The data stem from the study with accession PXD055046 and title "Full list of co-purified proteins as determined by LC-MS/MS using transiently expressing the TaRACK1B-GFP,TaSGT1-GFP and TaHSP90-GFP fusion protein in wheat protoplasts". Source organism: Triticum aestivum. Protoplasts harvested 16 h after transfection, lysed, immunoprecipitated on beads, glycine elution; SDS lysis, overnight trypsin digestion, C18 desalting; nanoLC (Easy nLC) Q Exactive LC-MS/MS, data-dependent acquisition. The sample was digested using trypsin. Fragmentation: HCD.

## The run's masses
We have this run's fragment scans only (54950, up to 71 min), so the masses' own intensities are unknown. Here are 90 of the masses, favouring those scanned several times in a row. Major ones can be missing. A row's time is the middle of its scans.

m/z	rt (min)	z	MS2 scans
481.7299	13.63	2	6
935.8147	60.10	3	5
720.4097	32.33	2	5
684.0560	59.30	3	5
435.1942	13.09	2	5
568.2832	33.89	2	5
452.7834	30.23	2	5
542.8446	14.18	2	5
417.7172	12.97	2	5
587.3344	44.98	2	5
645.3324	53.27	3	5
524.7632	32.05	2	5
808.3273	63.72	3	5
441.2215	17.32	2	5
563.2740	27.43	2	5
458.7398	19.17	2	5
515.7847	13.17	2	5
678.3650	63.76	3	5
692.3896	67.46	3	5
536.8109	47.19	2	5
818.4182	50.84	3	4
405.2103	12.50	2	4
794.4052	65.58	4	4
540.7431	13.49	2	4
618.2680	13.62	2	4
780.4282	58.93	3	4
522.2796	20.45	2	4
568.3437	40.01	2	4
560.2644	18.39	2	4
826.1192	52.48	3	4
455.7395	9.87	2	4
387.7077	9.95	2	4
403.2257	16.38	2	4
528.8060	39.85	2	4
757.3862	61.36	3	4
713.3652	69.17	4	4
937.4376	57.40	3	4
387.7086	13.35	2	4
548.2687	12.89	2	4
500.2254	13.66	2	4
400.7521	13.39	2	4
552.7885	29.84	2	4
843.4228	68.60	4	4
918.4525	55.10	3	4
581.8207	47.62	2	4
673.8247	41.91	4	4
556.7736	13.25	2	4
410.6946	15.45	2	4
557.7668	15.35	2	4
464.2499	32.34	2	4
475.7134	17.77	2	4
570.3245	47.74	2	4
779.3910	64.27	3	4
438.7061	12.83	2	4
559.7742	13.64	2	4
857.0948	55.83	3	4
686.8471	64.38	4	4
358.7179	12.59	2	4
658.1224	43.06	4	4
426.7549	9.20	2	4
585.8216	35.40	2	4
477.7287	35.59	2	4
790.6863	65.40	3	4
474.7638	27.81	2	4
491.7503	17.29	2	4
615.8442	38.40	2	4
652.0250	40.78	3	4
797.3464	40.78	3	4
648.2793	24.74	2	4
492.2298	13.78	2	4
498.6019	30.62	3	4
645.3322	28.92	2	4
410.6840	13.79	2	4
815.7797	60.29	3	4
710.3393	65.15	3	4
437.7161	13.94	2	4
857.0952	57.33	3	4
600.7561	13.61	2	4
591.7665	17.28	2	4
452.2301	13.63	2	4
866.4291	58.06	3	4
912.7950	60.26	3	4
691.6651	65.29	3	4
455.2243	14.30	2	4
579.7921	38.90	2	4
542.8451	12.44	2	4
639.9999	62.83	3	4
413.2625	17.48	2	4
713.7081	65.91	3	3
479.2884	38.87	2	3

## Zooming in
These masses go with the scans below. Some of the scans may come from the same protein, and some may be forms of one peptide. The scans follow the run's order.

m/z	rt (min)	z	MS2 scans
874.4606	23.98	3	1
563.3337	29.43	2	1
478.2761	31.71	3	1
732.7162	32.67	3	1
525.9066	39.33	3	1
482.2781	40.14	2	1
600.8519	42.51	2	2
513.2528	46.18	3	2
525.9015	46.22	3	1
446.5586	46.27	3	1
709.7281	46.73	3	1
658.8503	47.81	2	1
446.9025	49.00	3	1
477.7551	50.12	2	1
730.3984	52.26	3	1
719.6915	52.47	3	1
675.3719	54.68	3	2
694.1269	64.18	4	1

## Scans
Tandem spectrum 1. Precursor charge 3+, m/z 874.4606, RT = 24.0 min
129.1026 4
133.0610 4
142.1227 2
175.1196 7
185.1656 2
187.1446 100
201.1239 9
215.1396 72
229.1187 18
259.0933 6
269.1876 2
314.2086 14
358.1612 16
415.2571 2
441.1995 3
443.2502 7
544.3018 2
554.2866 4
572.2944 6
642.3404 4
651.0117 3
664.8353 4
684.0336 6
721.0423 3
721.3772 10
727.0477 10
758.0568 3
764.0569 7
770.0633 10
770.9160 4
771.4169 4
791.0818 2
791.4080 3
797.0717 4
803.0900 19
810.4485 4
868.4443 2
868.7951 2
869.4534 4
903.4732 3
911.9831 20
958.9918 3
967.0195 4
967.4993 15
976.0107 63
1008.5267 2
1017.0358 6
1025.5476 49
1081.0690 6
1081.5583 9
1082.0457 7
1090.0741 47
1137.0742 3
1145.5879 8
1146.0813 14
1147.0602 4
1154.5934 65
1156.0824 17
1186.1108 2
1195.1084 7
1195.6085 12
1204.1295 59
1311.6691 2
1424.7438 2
Identified fragments: 175.1196 = y1+ | 642.3404 = y5+ | 869.4534 = y7+ | 1154.5934 = y9+ | 664.8353 = y11++ | 721.3772 = y12++ | 770.9160 = y13++ | 911.9831 = y16++ | 976.0107 = y17++ | 1025.5476 = y18++ | 1090.0741 = y19++ | 770.0633 = y20+++ | 1204.1295 = y21++ | 803.0900 = y21+++ | 215.1396 = b2+ | 314.2086 = b3+ | 443.2502 = b4+ | 572.2944 = b5+ | 1081.5583 = b10+ | 1424.7438 = y12-NH3+ | 903.4732 = y16-NH3++ | 967.4993 = y17-NH3++ | 1017.0358 = y18-NH3++ | 1081.0690 = y19-H2O++ | 1145.5879 = y20-H2O++ | 1146.0813 = y20-NH3++ | 1195.1084 = y21-H2O++ | 1195.6085 = y21-NH3++ | 554.2866 = b5-H2O+ | 187.1446 = a2+ | 415.2571 = a4+ | 544.3018 = a5+ | 868.7951 = precursor-NH3+++ | 201.1239 = int. IS | 229.1187 = int. VE | 259.0933 = int. EE | 358.1612 = int. VEE | 771.4169 = y13++ isotope
Call: TIVEEVQD[-18.0106]GKVISSREQVHQTTR
Confidence: 85%
Other candidates: another sequence or form - 15%

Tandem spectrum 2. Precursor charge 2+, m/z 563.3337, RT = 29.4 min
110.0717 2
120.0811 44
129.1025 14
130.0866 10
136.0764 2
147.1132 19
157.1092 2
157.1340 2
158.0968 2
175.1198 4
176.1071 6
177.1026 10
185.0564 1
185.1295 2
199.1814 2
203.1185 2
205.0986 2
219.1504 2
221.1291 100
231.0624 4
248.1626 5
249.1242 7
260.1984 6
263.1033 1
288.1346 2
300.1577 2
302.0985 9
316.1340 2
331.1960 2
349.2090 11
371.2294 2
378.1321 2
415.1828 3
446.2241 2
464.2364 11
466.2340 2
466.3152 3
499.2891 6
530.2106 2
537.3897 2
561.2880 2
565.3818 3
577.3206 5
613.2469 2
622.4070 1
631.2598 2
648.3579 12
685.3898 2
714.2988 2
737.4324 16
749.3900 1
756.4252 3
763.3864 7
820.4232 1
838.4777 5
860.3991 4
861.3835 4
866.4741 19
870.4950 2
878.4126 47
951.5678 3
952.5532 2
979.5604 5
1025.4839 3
Identified fragments: 147.1132 = y1+ | 260.1984 = y2+ | 561.2880 = y5+ | 870.4950 = y8+ | 466.3152 = b4+ | 565.3818 = b5+ | 622.4070 = b6+ | 737.4324 = b7+ | 866.4741 = b8+ | 979.5604 = b9+ | 129.1025 = y1-H2O+ | 130.0866 = y1-NH3+ | 371.2294 = y3-H2O+ | 537.3897 = a5+ | 838.4777 = a8+ | 951.5678 = a9+ | 302.0985 = int. GDE | 415.1828 = int. GDEL
Call: RVPLVGDELK
Confidence: 99%

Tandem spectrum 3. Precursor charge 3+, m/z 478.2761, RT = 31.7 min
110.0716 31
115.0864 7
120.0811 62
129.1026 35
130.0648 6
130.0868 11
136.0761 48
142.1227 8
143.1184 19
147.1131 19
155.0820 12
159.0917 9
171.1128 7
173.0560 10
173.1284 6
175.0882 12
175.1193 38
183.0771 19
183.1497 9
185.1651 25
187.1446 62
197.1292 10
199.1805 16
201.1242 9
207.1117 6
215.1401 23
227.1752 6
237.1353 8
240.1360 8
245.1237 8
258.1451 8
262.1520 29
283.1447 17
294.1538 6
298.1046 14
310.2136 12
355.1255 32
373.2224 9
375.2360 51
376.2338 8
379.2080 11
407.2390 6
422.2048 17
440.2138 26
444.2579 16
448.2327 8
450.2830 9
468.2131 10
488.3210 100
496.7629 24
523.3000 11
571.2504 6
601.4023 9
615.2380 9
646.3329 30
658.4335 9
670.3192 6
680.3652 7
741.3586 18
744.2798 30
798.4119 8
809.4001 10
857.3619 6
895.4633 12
Identified fragments: 147.1131 = y1+ | 523.3000 = y5+ | 262.1520 = y5++ | 798.4119 = y8+ | 895.4633 = y9+ | 448.2327 = y9++ | 496.7629 = y10++ | 215.1401 = b2+ | 129.1026 = y1-H2O+ | 130.0868 = y1-NH3+ | 197.1292 = b2-H2O+ | 310.2136 = b3-H2O+ | 187.1446 = a2+ | 240.1360 = int. PAA | 110.0716 = imm H
Call: LTLLPPSSTPAAHK
Confidence: 90%

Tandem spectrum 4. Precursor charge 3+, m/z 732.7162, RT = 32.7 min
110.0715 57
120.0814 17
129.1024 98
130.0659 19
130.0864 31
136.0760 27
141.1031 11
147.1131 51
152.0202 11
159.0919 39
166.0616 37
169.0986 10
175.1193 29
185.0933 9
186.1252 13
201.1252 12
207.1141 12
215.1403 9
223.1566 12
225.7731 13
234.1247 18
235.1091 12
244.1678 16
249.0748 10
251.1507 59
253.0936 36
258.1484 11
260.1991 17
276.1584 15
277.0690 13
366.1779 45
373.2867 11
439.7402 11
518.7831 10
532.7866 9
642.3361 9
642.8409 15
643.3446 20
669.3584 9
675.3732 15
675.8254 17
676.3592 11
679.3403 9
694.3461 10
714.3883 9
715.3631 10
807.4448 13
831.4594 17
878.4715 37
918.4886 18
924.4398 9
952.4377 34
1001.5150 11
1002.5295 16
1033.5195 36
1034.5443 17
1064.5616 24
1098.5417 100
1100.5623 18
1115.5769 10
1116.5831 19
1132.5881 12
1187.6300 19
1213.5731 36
Identified fragments: 147.1131 = y1+ | 276.1584 = y2+ | 675.3732 = y6+ | 831.4594 = y8+ | 918.4886 = y9+ | 1033.5195 = y10+ | 1132.5881 = y11+ | 694.3461 = b6+ | 807.4448 = b7+ | 878.4715 = b8+ | 439.7402 = b8++ | 1064.5616 = b9+ | 532.7866 = b9++ | 129.1024 = y1-H2O+ | 130.0864 = y1-NH3+ | 258.1484 = y2-H2O+ | 130.0659 = y2-NH3++ | 1115.5769 = y11-NH3+ | 141.1031 = b3-H2O++ | 110.0715 = imm H | 159.0919 = imm W
Call: KLGEHEIAWVDSGVGKVDEK
Confidence: 99%

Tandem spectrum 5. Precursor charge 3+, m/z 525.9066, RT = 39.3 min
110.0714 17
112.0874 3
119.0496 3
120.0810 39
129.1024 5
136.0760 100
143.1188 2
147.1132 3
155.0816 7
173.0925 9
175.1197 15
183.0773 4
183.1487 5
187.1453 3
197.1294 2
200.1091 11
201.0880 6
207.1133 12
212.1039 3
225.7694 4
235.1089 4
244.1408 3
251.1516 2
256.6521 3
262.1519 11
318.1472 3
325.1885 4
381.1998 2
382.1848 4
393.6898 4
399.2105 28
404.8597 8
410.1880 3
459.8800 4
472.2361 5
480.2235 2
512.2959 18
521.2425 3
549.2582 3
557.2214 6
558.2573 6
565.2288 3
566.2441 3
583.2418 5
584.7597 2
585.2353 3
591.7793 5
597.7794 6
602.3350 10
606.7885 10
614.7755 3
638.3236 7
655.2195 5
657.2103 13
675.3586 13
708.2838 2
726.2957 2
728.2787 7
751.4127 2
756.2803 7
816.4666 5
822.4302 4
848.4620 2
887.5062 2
Identified fragments: 175.1197 = y1+ | 262.1519 = y2+ | 399.2105 = y3+ | 200.1091 = y3++ | 512.2959 = y4+ | 256.6521 = y4++ | 675.3586 = y5+ | 822.4302 = y6+ | 614.7755 = y10++ | 410.1880 = y10+++ | 201.0880 = b2+ | 655.2195 = b6+ | 244.1408 = y2-H2O+ | 381.1998 = y3-H2O+ | 382.1848 = y3-NH3+ | 183.0773 = b2-H2O+ | 173.0925 = a2+ | 155.0816 = int. PG | 251.1516 = int. LH | 110.0714 = imm H | 112.0874 = imm R-NH3 | 120.0810 = imm F | 136.0760 = imm Y
Call: EAFPGDVFYLHSR + a potassium ion in place of a proton (+37.956 Da) (site open)
Confidence: 90%

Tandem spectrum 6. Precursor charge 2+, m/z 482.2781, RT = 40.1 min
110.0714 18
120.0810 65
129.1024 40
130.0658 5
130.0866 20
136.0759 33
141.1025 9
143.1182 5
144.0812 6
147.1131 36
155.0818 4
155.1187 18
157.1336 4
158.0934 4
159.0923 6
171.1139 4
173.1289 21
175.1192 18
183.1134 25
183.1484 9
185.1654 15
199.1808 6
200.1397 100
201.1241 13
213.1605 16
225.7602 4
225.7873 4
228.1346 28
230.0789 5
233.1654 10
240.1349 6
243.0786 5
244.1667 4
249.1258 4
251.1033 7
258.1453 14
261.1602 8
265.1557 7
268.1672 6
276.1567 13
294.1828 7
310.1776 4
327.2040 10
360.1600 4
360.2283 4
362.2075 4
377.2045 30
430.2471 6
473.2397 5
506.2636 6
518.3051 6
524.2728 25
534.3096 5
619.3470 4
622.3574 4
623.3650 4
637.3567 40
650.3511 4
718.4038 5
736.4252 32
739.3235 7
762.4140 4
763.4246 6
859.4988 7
Identified fragments: 147.1131 = y1+ | 276.1567 = y2+ | 377.2045 = y3+ | 524.2728 = y4+ | 637.3567 = y5+ | 736.4252 = y6+ | 228.1346 = b2+ | 327.2040 = b3+ | 129.1024 = y1-H2O+ | 130.0866 = y1-NH3+ | 258.1453 = y2-H2O+ | 506.2636 = y4-H2O+ | 619.3470 = y5-H2O+ | 310.1776 = b3-NH3+ | 200.1397 = a2+ | 185.1654 = int. LV-CO | 213.1605 = int. LV | 233.1654 = int. LF-CO | 249.1258 = int. FT | 261.1602 = int. LF | 360.2283 = int. VLF | 362.2075 = int. LFT | 120.0810 = imm F
Call: NLVLFTEK
Confidence: 99%

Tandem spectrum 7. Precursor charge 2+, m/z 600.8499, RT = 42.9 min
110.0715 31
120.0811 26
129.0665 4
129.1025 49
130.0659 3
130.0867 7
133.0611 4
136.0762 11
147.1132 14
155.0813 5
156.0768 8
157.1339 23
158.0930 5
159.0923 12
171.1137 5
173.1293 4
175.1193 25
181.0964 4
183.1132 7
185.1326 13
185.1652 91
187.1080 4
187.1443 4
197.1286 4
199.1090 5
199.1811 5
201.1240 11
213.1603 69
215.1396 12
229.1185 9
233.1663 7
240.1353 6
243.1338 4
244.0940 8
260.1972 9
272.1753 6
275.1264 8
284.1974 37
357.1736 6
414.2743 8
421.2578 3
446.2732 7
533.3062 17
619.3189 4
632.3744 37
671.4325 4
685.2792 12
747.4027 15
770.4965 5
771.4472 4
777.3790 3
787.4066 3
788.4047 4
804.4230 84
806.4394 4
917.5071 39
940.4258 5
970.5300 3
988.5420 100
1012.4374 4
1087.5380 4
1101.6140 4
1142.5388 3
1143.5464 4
Identified fragments: 175.1193 = y1+ | 446.2732 = y4+ | 533.3062 = y5+ | 632.3744 = y6+ | 747.4027 = y7+ | 804.4230 = y8+ | 917.5071 = y9+ | 988.5420 = y10+ | 213.1603 = b2+ | 284.1974 = b3+ | 158.0930 = y1-NH3+ | 970.5300 = y10-H2O+ | 185.1652 = a2+ | 171.1137 = int. LG | 187.1080 = int. VS | 187.1443 = int. TI-CO | 197.1286 = int. TI-H2O | 215.1396 = int. TI
Call: VIALGDVSGTIR
Confidence: 99%

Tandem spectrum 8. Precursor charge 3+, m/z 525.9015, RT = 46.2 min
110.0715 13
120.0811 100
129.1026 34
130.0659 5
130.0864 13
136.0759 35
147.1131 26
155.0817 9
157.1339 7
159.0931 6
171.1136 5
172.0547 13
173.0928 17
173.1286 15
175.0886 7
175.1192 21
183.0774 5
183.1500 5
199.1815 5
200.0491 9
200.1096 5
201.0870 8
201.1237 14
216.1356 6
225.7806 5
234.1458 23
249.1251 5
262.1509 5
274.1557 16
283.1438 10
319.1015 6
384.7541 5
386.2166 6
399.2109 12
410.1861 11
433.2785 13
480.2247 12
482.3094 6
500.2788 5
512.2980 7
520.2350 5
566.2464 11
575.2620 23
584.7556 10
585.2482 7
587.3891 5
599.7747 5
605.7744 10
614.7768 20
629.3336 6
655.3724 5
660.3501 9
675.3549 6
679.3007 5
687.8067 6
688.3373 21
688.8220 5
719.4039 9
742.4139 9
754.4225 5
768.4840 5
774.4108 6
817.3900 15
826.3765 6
The same precursor as scan 5, but 7 min later. A modification may sit on another residue here, which would move the fragments between the two sites. Shared peaks include scan 5's y1+, y2+, y3+, y3++, y4+, y5+, y10++ and y10+++.
Identified fragments: 175.1192 = y1+ | 262.1509 = y2+ | 399.2109 = y3+ | 200.1096 = y3++ | 512.2980 = y4+ | 675.3549 = y5+ | 566.2464 = y9++ | 614.7768 = y10++ | 410.1861 = y10+++ | 201.0870 = b2+ | 605.7744 = y10-H2O++ | 679.3007 = y11-H2O++ | 183.0774 = b2-H2O+ | 173.0928 = a2+ | 110.0715 = imm H | 120.0811 = imm F | 136.0759 = imm Y
Call: EAFPGDVFYLHSR with a calcium ion in place of two protons (+37.947 Da) (unlocalised)
Confidence: 90%

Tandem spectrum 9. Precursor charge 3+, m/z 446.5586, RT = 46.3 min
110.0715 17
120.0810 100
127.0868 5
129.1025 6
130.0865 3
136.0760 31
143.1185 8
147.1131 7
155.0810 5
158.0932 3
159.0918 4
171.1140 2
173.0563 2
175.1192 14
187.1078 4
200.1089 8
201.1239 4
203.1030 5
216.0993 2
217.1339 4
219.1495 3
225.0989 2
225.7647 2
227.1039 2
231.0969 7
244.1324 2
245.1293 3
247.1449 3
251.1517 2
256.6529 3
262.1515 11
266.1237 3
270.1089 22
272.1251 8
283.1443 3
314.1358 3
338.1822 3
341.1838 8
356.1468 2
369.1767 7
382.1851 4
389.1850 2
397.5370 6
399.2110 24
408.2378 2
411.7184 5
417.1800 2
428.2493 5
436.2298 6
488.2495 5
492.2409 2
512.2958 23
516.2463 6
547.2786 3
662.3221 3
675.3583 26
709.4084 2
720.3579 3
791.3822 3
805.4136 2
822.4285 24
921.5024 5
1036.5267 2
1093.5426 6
Relative to scan 8, the neutral mass is about 238.03 Da lighter. Recurring here: scan 8's y1+, y2+, y3+, y3++, y4+ and y5+.
Identified fragments: 175.1192 = y1+ | 262.1515 = y2+ | 399.2110 = y3+ | 200.1089 = y3++ | 512.2958 = y4+ | 256.6529 = y4++ | 675.3583 = y5+ | 338.1822 = y5++ | 822.4285 = y6+ | 411.7184 = y6++ | 921.5024 = y7+ | 1036.5267 = y8+ | 1093.5426 = y9+ | 547.2786 = y9++ | 397.5370 = y10+++ | 245.1293 = b2+ | 417.1800 = b4+ | 516.2463 = b5+ | 158.0932 = y1-NH3+ | 382.1851 = y3-NH3+ | 217.1339 = a2+ | 389.1850 = a4+ | 488.2495 = a5+ | 127.0868 = int. PG-CO | 155.0810 = int. PG | 173.0563 = int. GD | 219.1495 = int. VF-CO | 225.0989 = int. HS | 247.1449 = int. VF | 251.1517 = int. LH | 270.1089 = int. PGD | 272.1251 = int. GDV | 369.1767 = int. PGDV | 110.0715 = imm H | 120.0810 = imm F | 136.0760 = imm Y
Call: FPGDVFYLHSR
Confidence: 99%

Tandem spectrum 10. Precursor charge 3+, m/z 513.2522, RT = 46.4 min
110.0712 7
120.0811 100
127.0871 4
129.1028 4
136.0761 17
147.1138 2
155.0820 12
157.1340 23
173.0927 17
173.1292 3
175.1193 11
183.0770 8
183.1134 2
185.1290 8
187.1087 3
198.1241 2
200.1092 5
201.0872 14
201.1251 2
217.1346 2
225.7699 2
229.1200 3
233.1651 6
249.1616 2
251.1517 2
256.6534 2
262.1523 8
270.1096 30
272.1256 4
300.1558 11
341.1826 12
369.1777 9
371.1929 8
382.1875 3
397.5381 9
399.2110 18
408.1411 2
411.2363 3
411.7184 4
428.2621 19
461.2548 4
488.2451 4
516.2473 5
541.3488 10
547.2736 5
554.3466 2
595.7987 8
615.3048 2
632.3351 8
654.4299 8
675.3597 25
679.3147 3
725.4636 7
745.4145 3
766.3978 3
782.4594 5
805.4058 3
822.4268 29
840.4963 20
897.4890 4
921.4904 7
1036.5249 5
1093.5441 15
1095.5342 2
Against scan 8, the neutral mass is about 37.95 Da lighter. Recurring here: that scan's b2+, y1+, y2+, y3+, y3++ and y5+. Shifted by that mass, divided by the ion's charge: that scan's y9++ to 547.2736, y10++ to 595.7987, y10+++ to 397.5381.
Identified fragments: 175.1193 = y1+ | 262.1523 = y2+ | 399.2110 = y3+ | 200.1092 = y3++ | 256.6534 = y4++ | 675.3597 = y5+ | 822.4268 = y6+ | 411.7184 = y6++ | 921.4904 = y7+ | 461.2548 = y7++ | 1036.5249 = y8+ | 1093.5441 = y9+ | 547.2736 = y9++ | 595.7987 = y10++ | 397.5381 = y10+++ | 201.0872 = b2+ | 382.1875 = y3-NH3+ | 805.4058 = y6-NH3+ | 183.0770 = b2-H2O+ | 173.0927 = a2+ | 127.0871 = int. PG-CO | 155.0820 = int. PG | 251.1517 = int. LH | 270.1096 = int. PGD | 272.1256 = int. GDV | 369.1777 = int. PGDV | 516.2473 = int. PGDVF | 679.3147 = int. PGDVFY | 110.0712 = imm H | 120.0811 = imm F | 136.0761 = imm Y
Call: EAFPGDVFYLHSR
Confidence: 99%

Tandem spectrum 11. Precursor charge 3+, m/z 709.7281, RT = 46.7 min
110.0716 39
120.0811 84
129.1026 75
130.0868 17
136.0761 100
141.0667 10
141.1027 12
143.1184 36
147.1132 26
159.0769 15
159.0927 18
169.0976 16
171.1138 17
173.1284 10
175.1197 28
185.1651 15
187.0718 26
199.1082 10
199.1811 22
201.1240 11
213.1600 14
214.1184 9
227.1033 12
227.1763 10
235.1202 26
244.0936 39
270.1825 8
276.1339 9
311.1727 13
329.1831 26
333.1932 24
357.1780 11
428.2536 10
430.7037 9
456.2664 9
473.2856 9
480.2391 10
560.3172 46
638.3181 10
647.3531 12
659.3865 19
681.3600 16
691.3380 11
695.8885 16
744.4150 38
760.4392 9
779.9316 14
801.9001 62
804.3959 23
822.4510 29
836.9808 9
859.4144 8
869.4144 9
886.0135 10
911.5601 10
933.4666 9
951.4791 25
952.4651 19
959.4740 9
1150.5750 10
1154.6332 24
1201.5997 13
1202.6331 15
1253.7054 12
Identified fragments: 147.1132 = y1+ | 333.1932 = y2+ | 647.3531 = y6+ | 760.4392 = y7+ | 1154.6332 = y11+ | 1253.7054 = y12+ | 695.8885 = y13++ | 744.4150 = y14++ | 779.9316 = y15++ | 886.0135 = y17++ | 187.0718 = b2+ | 244.0936 = b3+ | 357.1780 = b4+ | 129.1026 = y1-H2O+ | 130.0868 = y1-NH3+ | 159.0769 = a2+ | 329.1831 = a4+ | 270.1825 = int. GIV | 110.0716 = imm H | 159.0927 = imm W
Call: GEGIVIAPHVSGHLLGGTVWK
Confidence: 99%

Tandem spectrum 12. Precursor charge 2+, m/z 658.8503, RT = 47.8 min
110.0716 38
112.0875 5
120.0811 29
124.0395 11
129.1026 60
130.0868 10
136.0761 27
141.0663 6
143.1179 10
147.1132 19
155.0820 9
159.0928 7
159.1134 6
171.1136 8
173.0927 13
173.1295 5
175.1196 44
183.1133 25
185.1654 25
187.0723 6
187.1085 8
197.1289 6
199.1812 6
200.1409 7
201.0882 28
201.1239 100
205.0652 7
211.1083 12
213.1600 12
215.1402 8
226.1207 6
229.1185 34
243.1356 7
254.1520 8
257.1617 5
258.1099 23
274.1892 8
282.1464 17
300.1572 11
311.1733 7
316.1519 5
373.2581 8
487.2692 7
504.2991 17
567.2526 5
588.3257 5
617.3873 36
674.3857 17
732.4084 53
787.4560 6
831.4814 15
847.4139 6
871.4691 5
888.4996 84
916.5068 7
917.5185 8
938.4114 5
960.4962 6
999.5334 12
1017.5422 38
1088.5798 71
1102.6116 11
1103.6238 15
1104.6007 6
Identified fragments: 175.1196 = y1+ | 274.1892 = y2+ | 373.2581 = y3+ | 504.2991 = y4+ | 617.3873 = y5+ | 732.4084 = y6+ | 831.4814 = y7+ | 888.4996 = y8+ | 1017.5422 = y9+ | 1088.5798 = y10+ | 229.1185 = b2+ | 300.1572 = b3+ | 257.1617 = y2-NH3+ | 487.2692 = y4-NH3+ | 871.4691 = y8-NH3+ | 999.5334 = y9-H2O+ | 211.1083 = b2-H2O+ | 282.1464 = b3-H2O+ | 201.1239 = a2+ | 143.1179 = int. VA-CO | 171.1136 = int. VA | 173.0927 = int. AE-CO | 187.0723 = int. EG | 201.0882 = int. AE | 258.1099 = int. AEG | 112.0875 = imm R-NH3
Call: EVAEGVDLMVVR
Confidence: 65%
Other candidates: EVAEGVDIMVVR - 35%
I/L variants: identical fragment masses.

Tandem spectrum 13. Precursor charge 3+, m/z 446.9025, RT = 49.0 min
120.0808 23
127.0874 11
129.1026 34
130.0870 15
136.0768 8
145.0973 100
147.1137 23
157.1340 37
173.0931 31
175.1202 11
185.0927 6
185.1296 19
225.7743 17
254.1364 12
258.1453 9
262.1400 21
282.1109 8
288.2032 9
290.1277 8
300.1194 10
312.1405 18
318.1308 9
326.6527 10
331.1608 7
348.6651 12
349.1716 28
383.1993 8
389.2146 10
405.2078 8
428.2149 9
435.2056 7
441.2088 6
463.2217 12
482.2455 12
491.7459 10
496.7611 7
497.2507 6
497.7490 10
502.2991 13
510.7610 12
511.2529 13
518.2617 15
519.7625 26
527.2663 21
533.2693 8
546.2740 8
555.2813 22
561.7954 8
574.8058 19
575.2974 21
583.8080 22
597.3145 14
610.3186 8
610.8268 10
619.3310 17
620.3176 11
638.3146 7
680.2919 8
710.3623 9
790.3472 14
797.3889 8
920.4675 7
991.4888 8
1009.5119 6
Identified fragments: 147.1137 = y1+ | 389.2146 = y3+ | 502.2991 = y4+ | 435.2056 = y7++ | 491.7459 = y8++ | 527.2663 = y9++ | 583.8080 = y10++ | 619.3310 = y11++ | 173.0931 = b2+ | 129.1026 = y1-H2O+ | 130.0870 = y1-NH3+ | 258.1453 = y2-NH3+ | 518.2617 = y9-H2O++ | 574.8058 = y10-H2O++ | 575.2974 = y10-NH3++ | 610.3186 = y11-H2O++ | 145.0973 = a2+
Call: TAIAIDTILNQK and a calcium ion in place of two protons (+37.947 Da), position not fixed by the fragments
Confidence: 90%

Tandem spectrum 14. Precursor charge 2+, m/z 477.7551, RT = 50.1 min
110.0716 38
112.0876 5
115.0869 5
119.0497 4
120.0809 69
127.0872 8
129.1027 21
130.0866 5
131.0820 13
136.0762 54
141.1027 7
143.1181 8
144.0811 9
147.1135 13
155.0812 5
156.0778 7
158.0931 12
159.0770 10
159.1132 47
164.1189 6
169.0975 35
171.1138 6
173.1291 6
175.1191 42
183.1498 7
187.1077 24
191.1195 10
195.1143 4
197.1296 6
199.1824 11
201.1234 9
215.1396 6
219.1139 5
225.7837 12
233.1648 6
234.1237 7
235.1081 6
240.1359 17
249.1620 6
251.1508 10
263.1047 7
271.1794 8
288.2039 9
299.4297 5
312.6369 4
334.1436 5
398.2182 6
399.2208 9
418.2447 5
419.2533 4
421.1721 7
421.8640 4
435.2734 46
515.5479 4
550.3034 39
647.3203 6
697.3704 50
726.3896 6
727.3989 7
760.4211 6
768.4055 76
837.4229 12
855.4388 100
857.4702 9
Identified fragments: 175.1191 = y1+ | 288.2039 = y2+ | 435.2734 = y3+ | 550.3034 = y4+ | 697.3704 = y5+ | 768.4055 = y6+ | 855.4388 = y7+ | 187.1077 = b2+ | 158.0931 = y1-NH3+ | 271.1794 = y2-NH3+ | 418.2447 = y3-NH3+ | 837.4229 = y7-H2O+ | 169.0975 = b2-H2O+ | 240.1359 = b3-H2O+ | 159.1132 = a2+ | 131.0820 = int. SA-CO | 159.0770 = int. SA | 191.1195 = int. AF-CO | 219.1139 = int. AF | 235.1081 = int. FD-CO | 263.1047 = int. FD | 334.1436 = int. AFD | 421.1721 = int. SAFD | 112.0876 = imm R-NH3 | 120.0809 = imm F
Call: VSAFDFIR
Confidence: 99%

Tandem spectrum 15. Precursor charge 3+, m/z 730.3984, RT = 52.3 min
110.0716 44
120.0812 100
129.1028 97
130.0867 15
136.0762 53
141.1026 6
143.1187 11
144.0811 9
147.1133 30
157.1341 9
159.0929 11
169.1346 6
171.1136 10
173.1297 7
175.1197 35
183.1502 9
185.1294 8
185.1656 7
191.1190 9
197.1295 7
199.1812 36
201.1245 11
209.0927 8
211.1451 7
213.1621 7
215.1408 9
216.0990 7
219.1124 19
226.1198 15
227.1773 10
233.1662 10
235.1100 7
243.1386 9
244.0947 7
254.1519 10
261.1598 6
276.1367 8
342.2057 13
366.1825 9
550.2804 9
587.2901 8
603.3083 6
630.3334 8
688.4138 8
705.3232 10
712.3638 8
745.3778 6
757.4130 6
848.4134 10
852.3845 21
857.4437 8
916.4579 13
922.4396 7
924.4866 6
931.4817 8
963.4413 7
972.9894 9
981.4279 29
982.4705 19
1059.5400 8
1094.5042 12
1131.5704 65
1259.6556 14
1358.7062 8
Identified fragments: 175.1197 = y1+ | 848.4134 = y7+ | 1131.5704 = y10+ | 1259.6556 = y11+ | 630.3334 = y11++ | 1358.7062 = y12+ | 924.4866 = y17++ | 227.1773 = b2+ | 342.2057 = b3+ | 972.9894 = y18-H2O++ | 199.1812 = a2+ | 276.1367 = int. FAG | 120.0812 = imm F
Call: LLDFAGTLVKPSVTTNEIDR
Confidence: 90%

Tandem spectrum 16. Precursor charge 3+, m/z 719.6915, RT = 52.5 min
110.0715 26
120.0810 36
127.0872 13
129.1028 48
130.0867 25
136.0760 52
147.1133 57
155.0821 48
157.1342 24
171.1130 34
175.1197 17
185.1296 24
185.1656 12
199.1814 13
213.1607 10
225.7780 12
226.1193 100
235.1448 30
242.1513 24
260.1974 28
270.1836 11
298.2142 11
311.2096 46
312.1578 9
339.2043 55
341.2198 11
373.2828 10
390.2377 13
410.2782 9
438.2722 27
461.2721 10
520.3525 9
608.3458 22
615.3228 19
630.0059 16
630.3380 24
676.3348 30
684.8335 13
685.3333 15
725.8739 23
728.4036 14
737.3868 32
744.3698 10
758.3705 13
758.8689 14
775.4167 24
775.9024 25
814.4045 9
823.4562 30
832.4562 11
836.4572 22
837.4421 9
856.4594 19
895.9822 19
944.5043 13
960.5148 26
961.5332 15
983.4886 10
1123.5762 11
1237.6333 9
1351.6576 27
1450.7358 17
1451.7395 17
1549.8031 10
Identified fragments: 147.1133 = y1+ | 390.2377 = y4+ | 461.2721 = y5+ | 608.3458 = y6+ | 737.3868 = y7+ | 836.4572 = y8+ | 983.4886 = y9+ | 684.8335 = y13++ | 676.3348 = b6+ | 129.1028 = y1-H2O+ | 130.0867 = y1-NH3+ | 235.1448 = a2+ | 120.0810 = imm F | 136.0760 = imm Y | 685.3333 = y13++ isotope
Call: VYGLNEIQAGEM[+15.9949]VEFASGVK
Confidence: 90%
Another precursor seems to contribute: LGVPGAIVVNNYHSSEFLLK/3 at m/z 719.73, with 171.1130 = b2+ | 260.1974 = y2+ | 270.1836 = b3+ | 373.2828 = y3+ | 520.3525 = y4+ | 823.4562 = y7+ | 1237.6333 = y10+ | 1450.7358 = y12+ | 1549.8031 = y13+

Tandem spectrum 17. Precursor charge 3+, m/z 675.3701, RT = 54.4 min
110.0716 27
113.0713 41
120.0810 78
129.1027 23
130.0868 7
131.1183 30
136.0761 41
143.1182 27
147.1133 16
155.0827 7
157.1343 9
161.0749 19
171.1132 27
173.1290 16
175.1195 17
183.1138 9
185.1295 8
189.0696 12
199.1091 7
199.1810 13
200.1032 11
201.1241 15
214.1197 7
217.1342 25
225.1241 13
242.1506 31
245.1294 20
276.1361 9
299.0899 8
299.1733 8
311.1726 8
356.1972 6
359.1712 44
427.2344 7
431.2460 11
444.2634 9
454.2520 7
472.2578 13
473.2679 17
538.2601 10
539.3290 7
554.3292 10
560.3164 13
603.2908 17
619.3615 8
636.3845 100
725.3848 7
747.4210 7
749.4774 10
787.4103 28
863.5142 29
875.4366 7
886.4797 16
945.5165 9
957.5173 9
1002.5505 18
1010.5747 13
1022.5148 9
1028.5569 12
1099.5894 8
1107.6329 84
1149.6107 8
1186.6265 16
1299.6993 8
Identified fragments: 147.1133 = y1+ | 431.2460 = y3+ | 603.2908 = y5+ | 787.4103 = y7+ | 886.4797 = y8+ | 957.5173 = y9+ | 1028.5569 = y10+ | 1099.5894 = y11+ | 1186.6265 = y12+ | 1299.6993 = y13+ | 171.1132 = b2+ | 299.1733 = b3+ | 356.1972 = b4+ | 129.1027 = y1-H2O+ | 130.0868 = y1-NH3+ | 143.1182 = a2+ | 214.1197 = int. AAA | 242.1506 = int. AAV | 110.0716 = imm H | 120.0810 = imm F
Call: VAQGGLQALSAAAVLAGDHFK
Confidence: 99%

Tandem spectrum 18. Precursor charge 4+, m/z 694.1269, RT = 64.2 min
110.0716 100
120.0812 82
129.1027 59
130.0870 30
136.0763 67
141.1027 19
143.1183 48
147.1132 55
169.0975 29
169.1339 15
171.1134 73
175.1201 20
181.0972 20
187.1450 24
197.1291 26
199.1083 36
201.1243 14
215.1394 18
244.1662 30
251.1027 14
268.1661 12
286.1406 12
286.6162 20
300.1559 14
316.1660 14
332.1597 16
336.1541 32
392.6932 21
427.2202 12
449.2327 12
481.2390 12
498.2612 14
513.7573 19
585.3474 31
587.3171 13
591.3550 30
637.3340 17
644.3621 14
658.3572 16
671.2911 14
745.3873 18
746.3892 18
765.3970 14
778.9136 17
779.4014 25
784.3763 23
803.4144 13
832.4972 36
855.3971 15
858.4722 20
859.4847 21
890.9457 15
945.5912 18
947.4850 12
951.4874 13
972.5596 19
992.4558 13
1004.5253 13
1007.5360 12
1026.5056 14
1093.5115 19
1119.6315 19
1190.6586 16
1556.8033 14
Identified fragments: 147.1132 = y1+ | 591.3550 = y5+ | 832.4972 = y8+ | 945.5912 = y9+ | 1556.8033 = y14+ | 778.9136 = y14++ | 890.9457 = y16++ | 947.4850 = y17++ | 171.1134 = b2+ | 268.1661 = b3+ | 129.1027 = y1-H2O+ | 130.0870 = y1-NH3+ | 143.1183 = a2+ | 286.1406 = int. DAV | 300.1559 = int. IDA | 332.1597 = int. PYA | 427.2202 = int. PTID | 498.2612 = int. PTIDA | 110.0716 = imm H | 136.0763 = imm Y
Call: VAPTIDAVLLSHPDMMHLGALPYAIK
Confidence: 90%

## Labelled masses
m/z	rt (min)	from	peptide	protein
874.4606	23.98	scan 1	TIVEEVQD[-18.0106]GKVISSREQVHQTTR	KRT17 of Homo sapiens (or a close relative), a contaminant
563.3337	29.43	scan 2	RVPLVGDELK	Cleavage and polyadenylation specificity factor subunit 2 (A0A9R1HP06)
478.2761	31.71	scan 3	LTLLPPSSTPAAHK	Cleavage and polyadenylation specificity factor subunit 2 (A0A9R1HP06)
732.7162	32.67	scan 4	KLGEHEIAWVDSGVGKVDEK	Cleavage and polyadenylation specificity factor subunit 2 (A0A9R1HP06)
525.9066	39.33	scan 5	EAFPGDVFYLHSR, carrying a potassium ion in place of a proton (+37.956 Da) at an undetermined site	ATPA
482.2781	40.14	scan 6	NLVLFTEK	Cleavage and polyadenylation specificity factor subunit 2 (A0A9R1HP06)
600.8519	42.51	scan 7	VIALGDVSGTIR	Glutamate dehydrogenase (A0A9R1EW62)
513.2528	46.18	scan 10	EAFPGDVFYLHSR	ATPA
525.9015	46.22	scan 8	EAFPGDVFYLHSR and a calcium ion in place of two protons (+37.947 Da), position not fixed by the fragments	ATPA
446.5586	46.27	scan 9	FPGDVFYLHSR	ATPA
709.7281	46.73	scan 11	GEGIVIAPHVSGHLLGGTVWK	Cleavage and polyadenylation specificity factor subunit 2 (A0A9R1HP06)
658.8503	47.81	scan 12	EVAEGVDLMVVR (I or L uncertain)	-
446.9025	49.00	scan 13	TAIAIDTILNQK + a calcium ion in place of two protons (+37.947 Da) (site open)	ATPA
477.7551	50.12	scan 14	VSAFDFIR	TOG domain-containing protein (A0A9R1JHM2)
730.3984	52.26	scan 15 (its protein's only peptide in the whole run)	LLDFAGTLVKPSVTTNEIDR	Methionine aminopeptidase (W5C5H2) (rests on one peptide)
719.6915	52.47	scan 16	VYGLNEIQAGEM[+15.9949]VEFASGVK	ATPA
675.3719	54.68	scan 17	VAQGGLQALSAAAVLAGDHFK	TOG domain-containing protein (A0A9R1JHM2)
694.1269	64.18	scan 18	VAPTIDAVLLSHPDMMHLGALPYAIK	Cleavage and polyadenylation specificity factor subunit 2 (A0A9R1HP06)

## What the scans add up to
- Scans 2, 3, 4, 6, 11 and 18: 6 peptides of Cleavage and polyadenylation specificity factor subunit 2 (CFC21_074207, A0A9R1HP06). These scans cover residues 51-76, 142-162, 349-356, 382-391 and 627-660 of its 739 residues.
- Scans 5, 8, 9, 10, 13 and 16: 4 peptides of ATP synthase subunit alpha, mitochondrial (ATPA, P12862). These scans cover residues 43-62, 178-189 and 295-307 of its 509 residues.
- Scans 14 and 17: 2 peptides of TOG domain-containing protein (CAMPLR22A2D_LOCUS3624, A0A9R1JHM2). These scans cover residues 58-78 and 817-824 of its 1445 residues.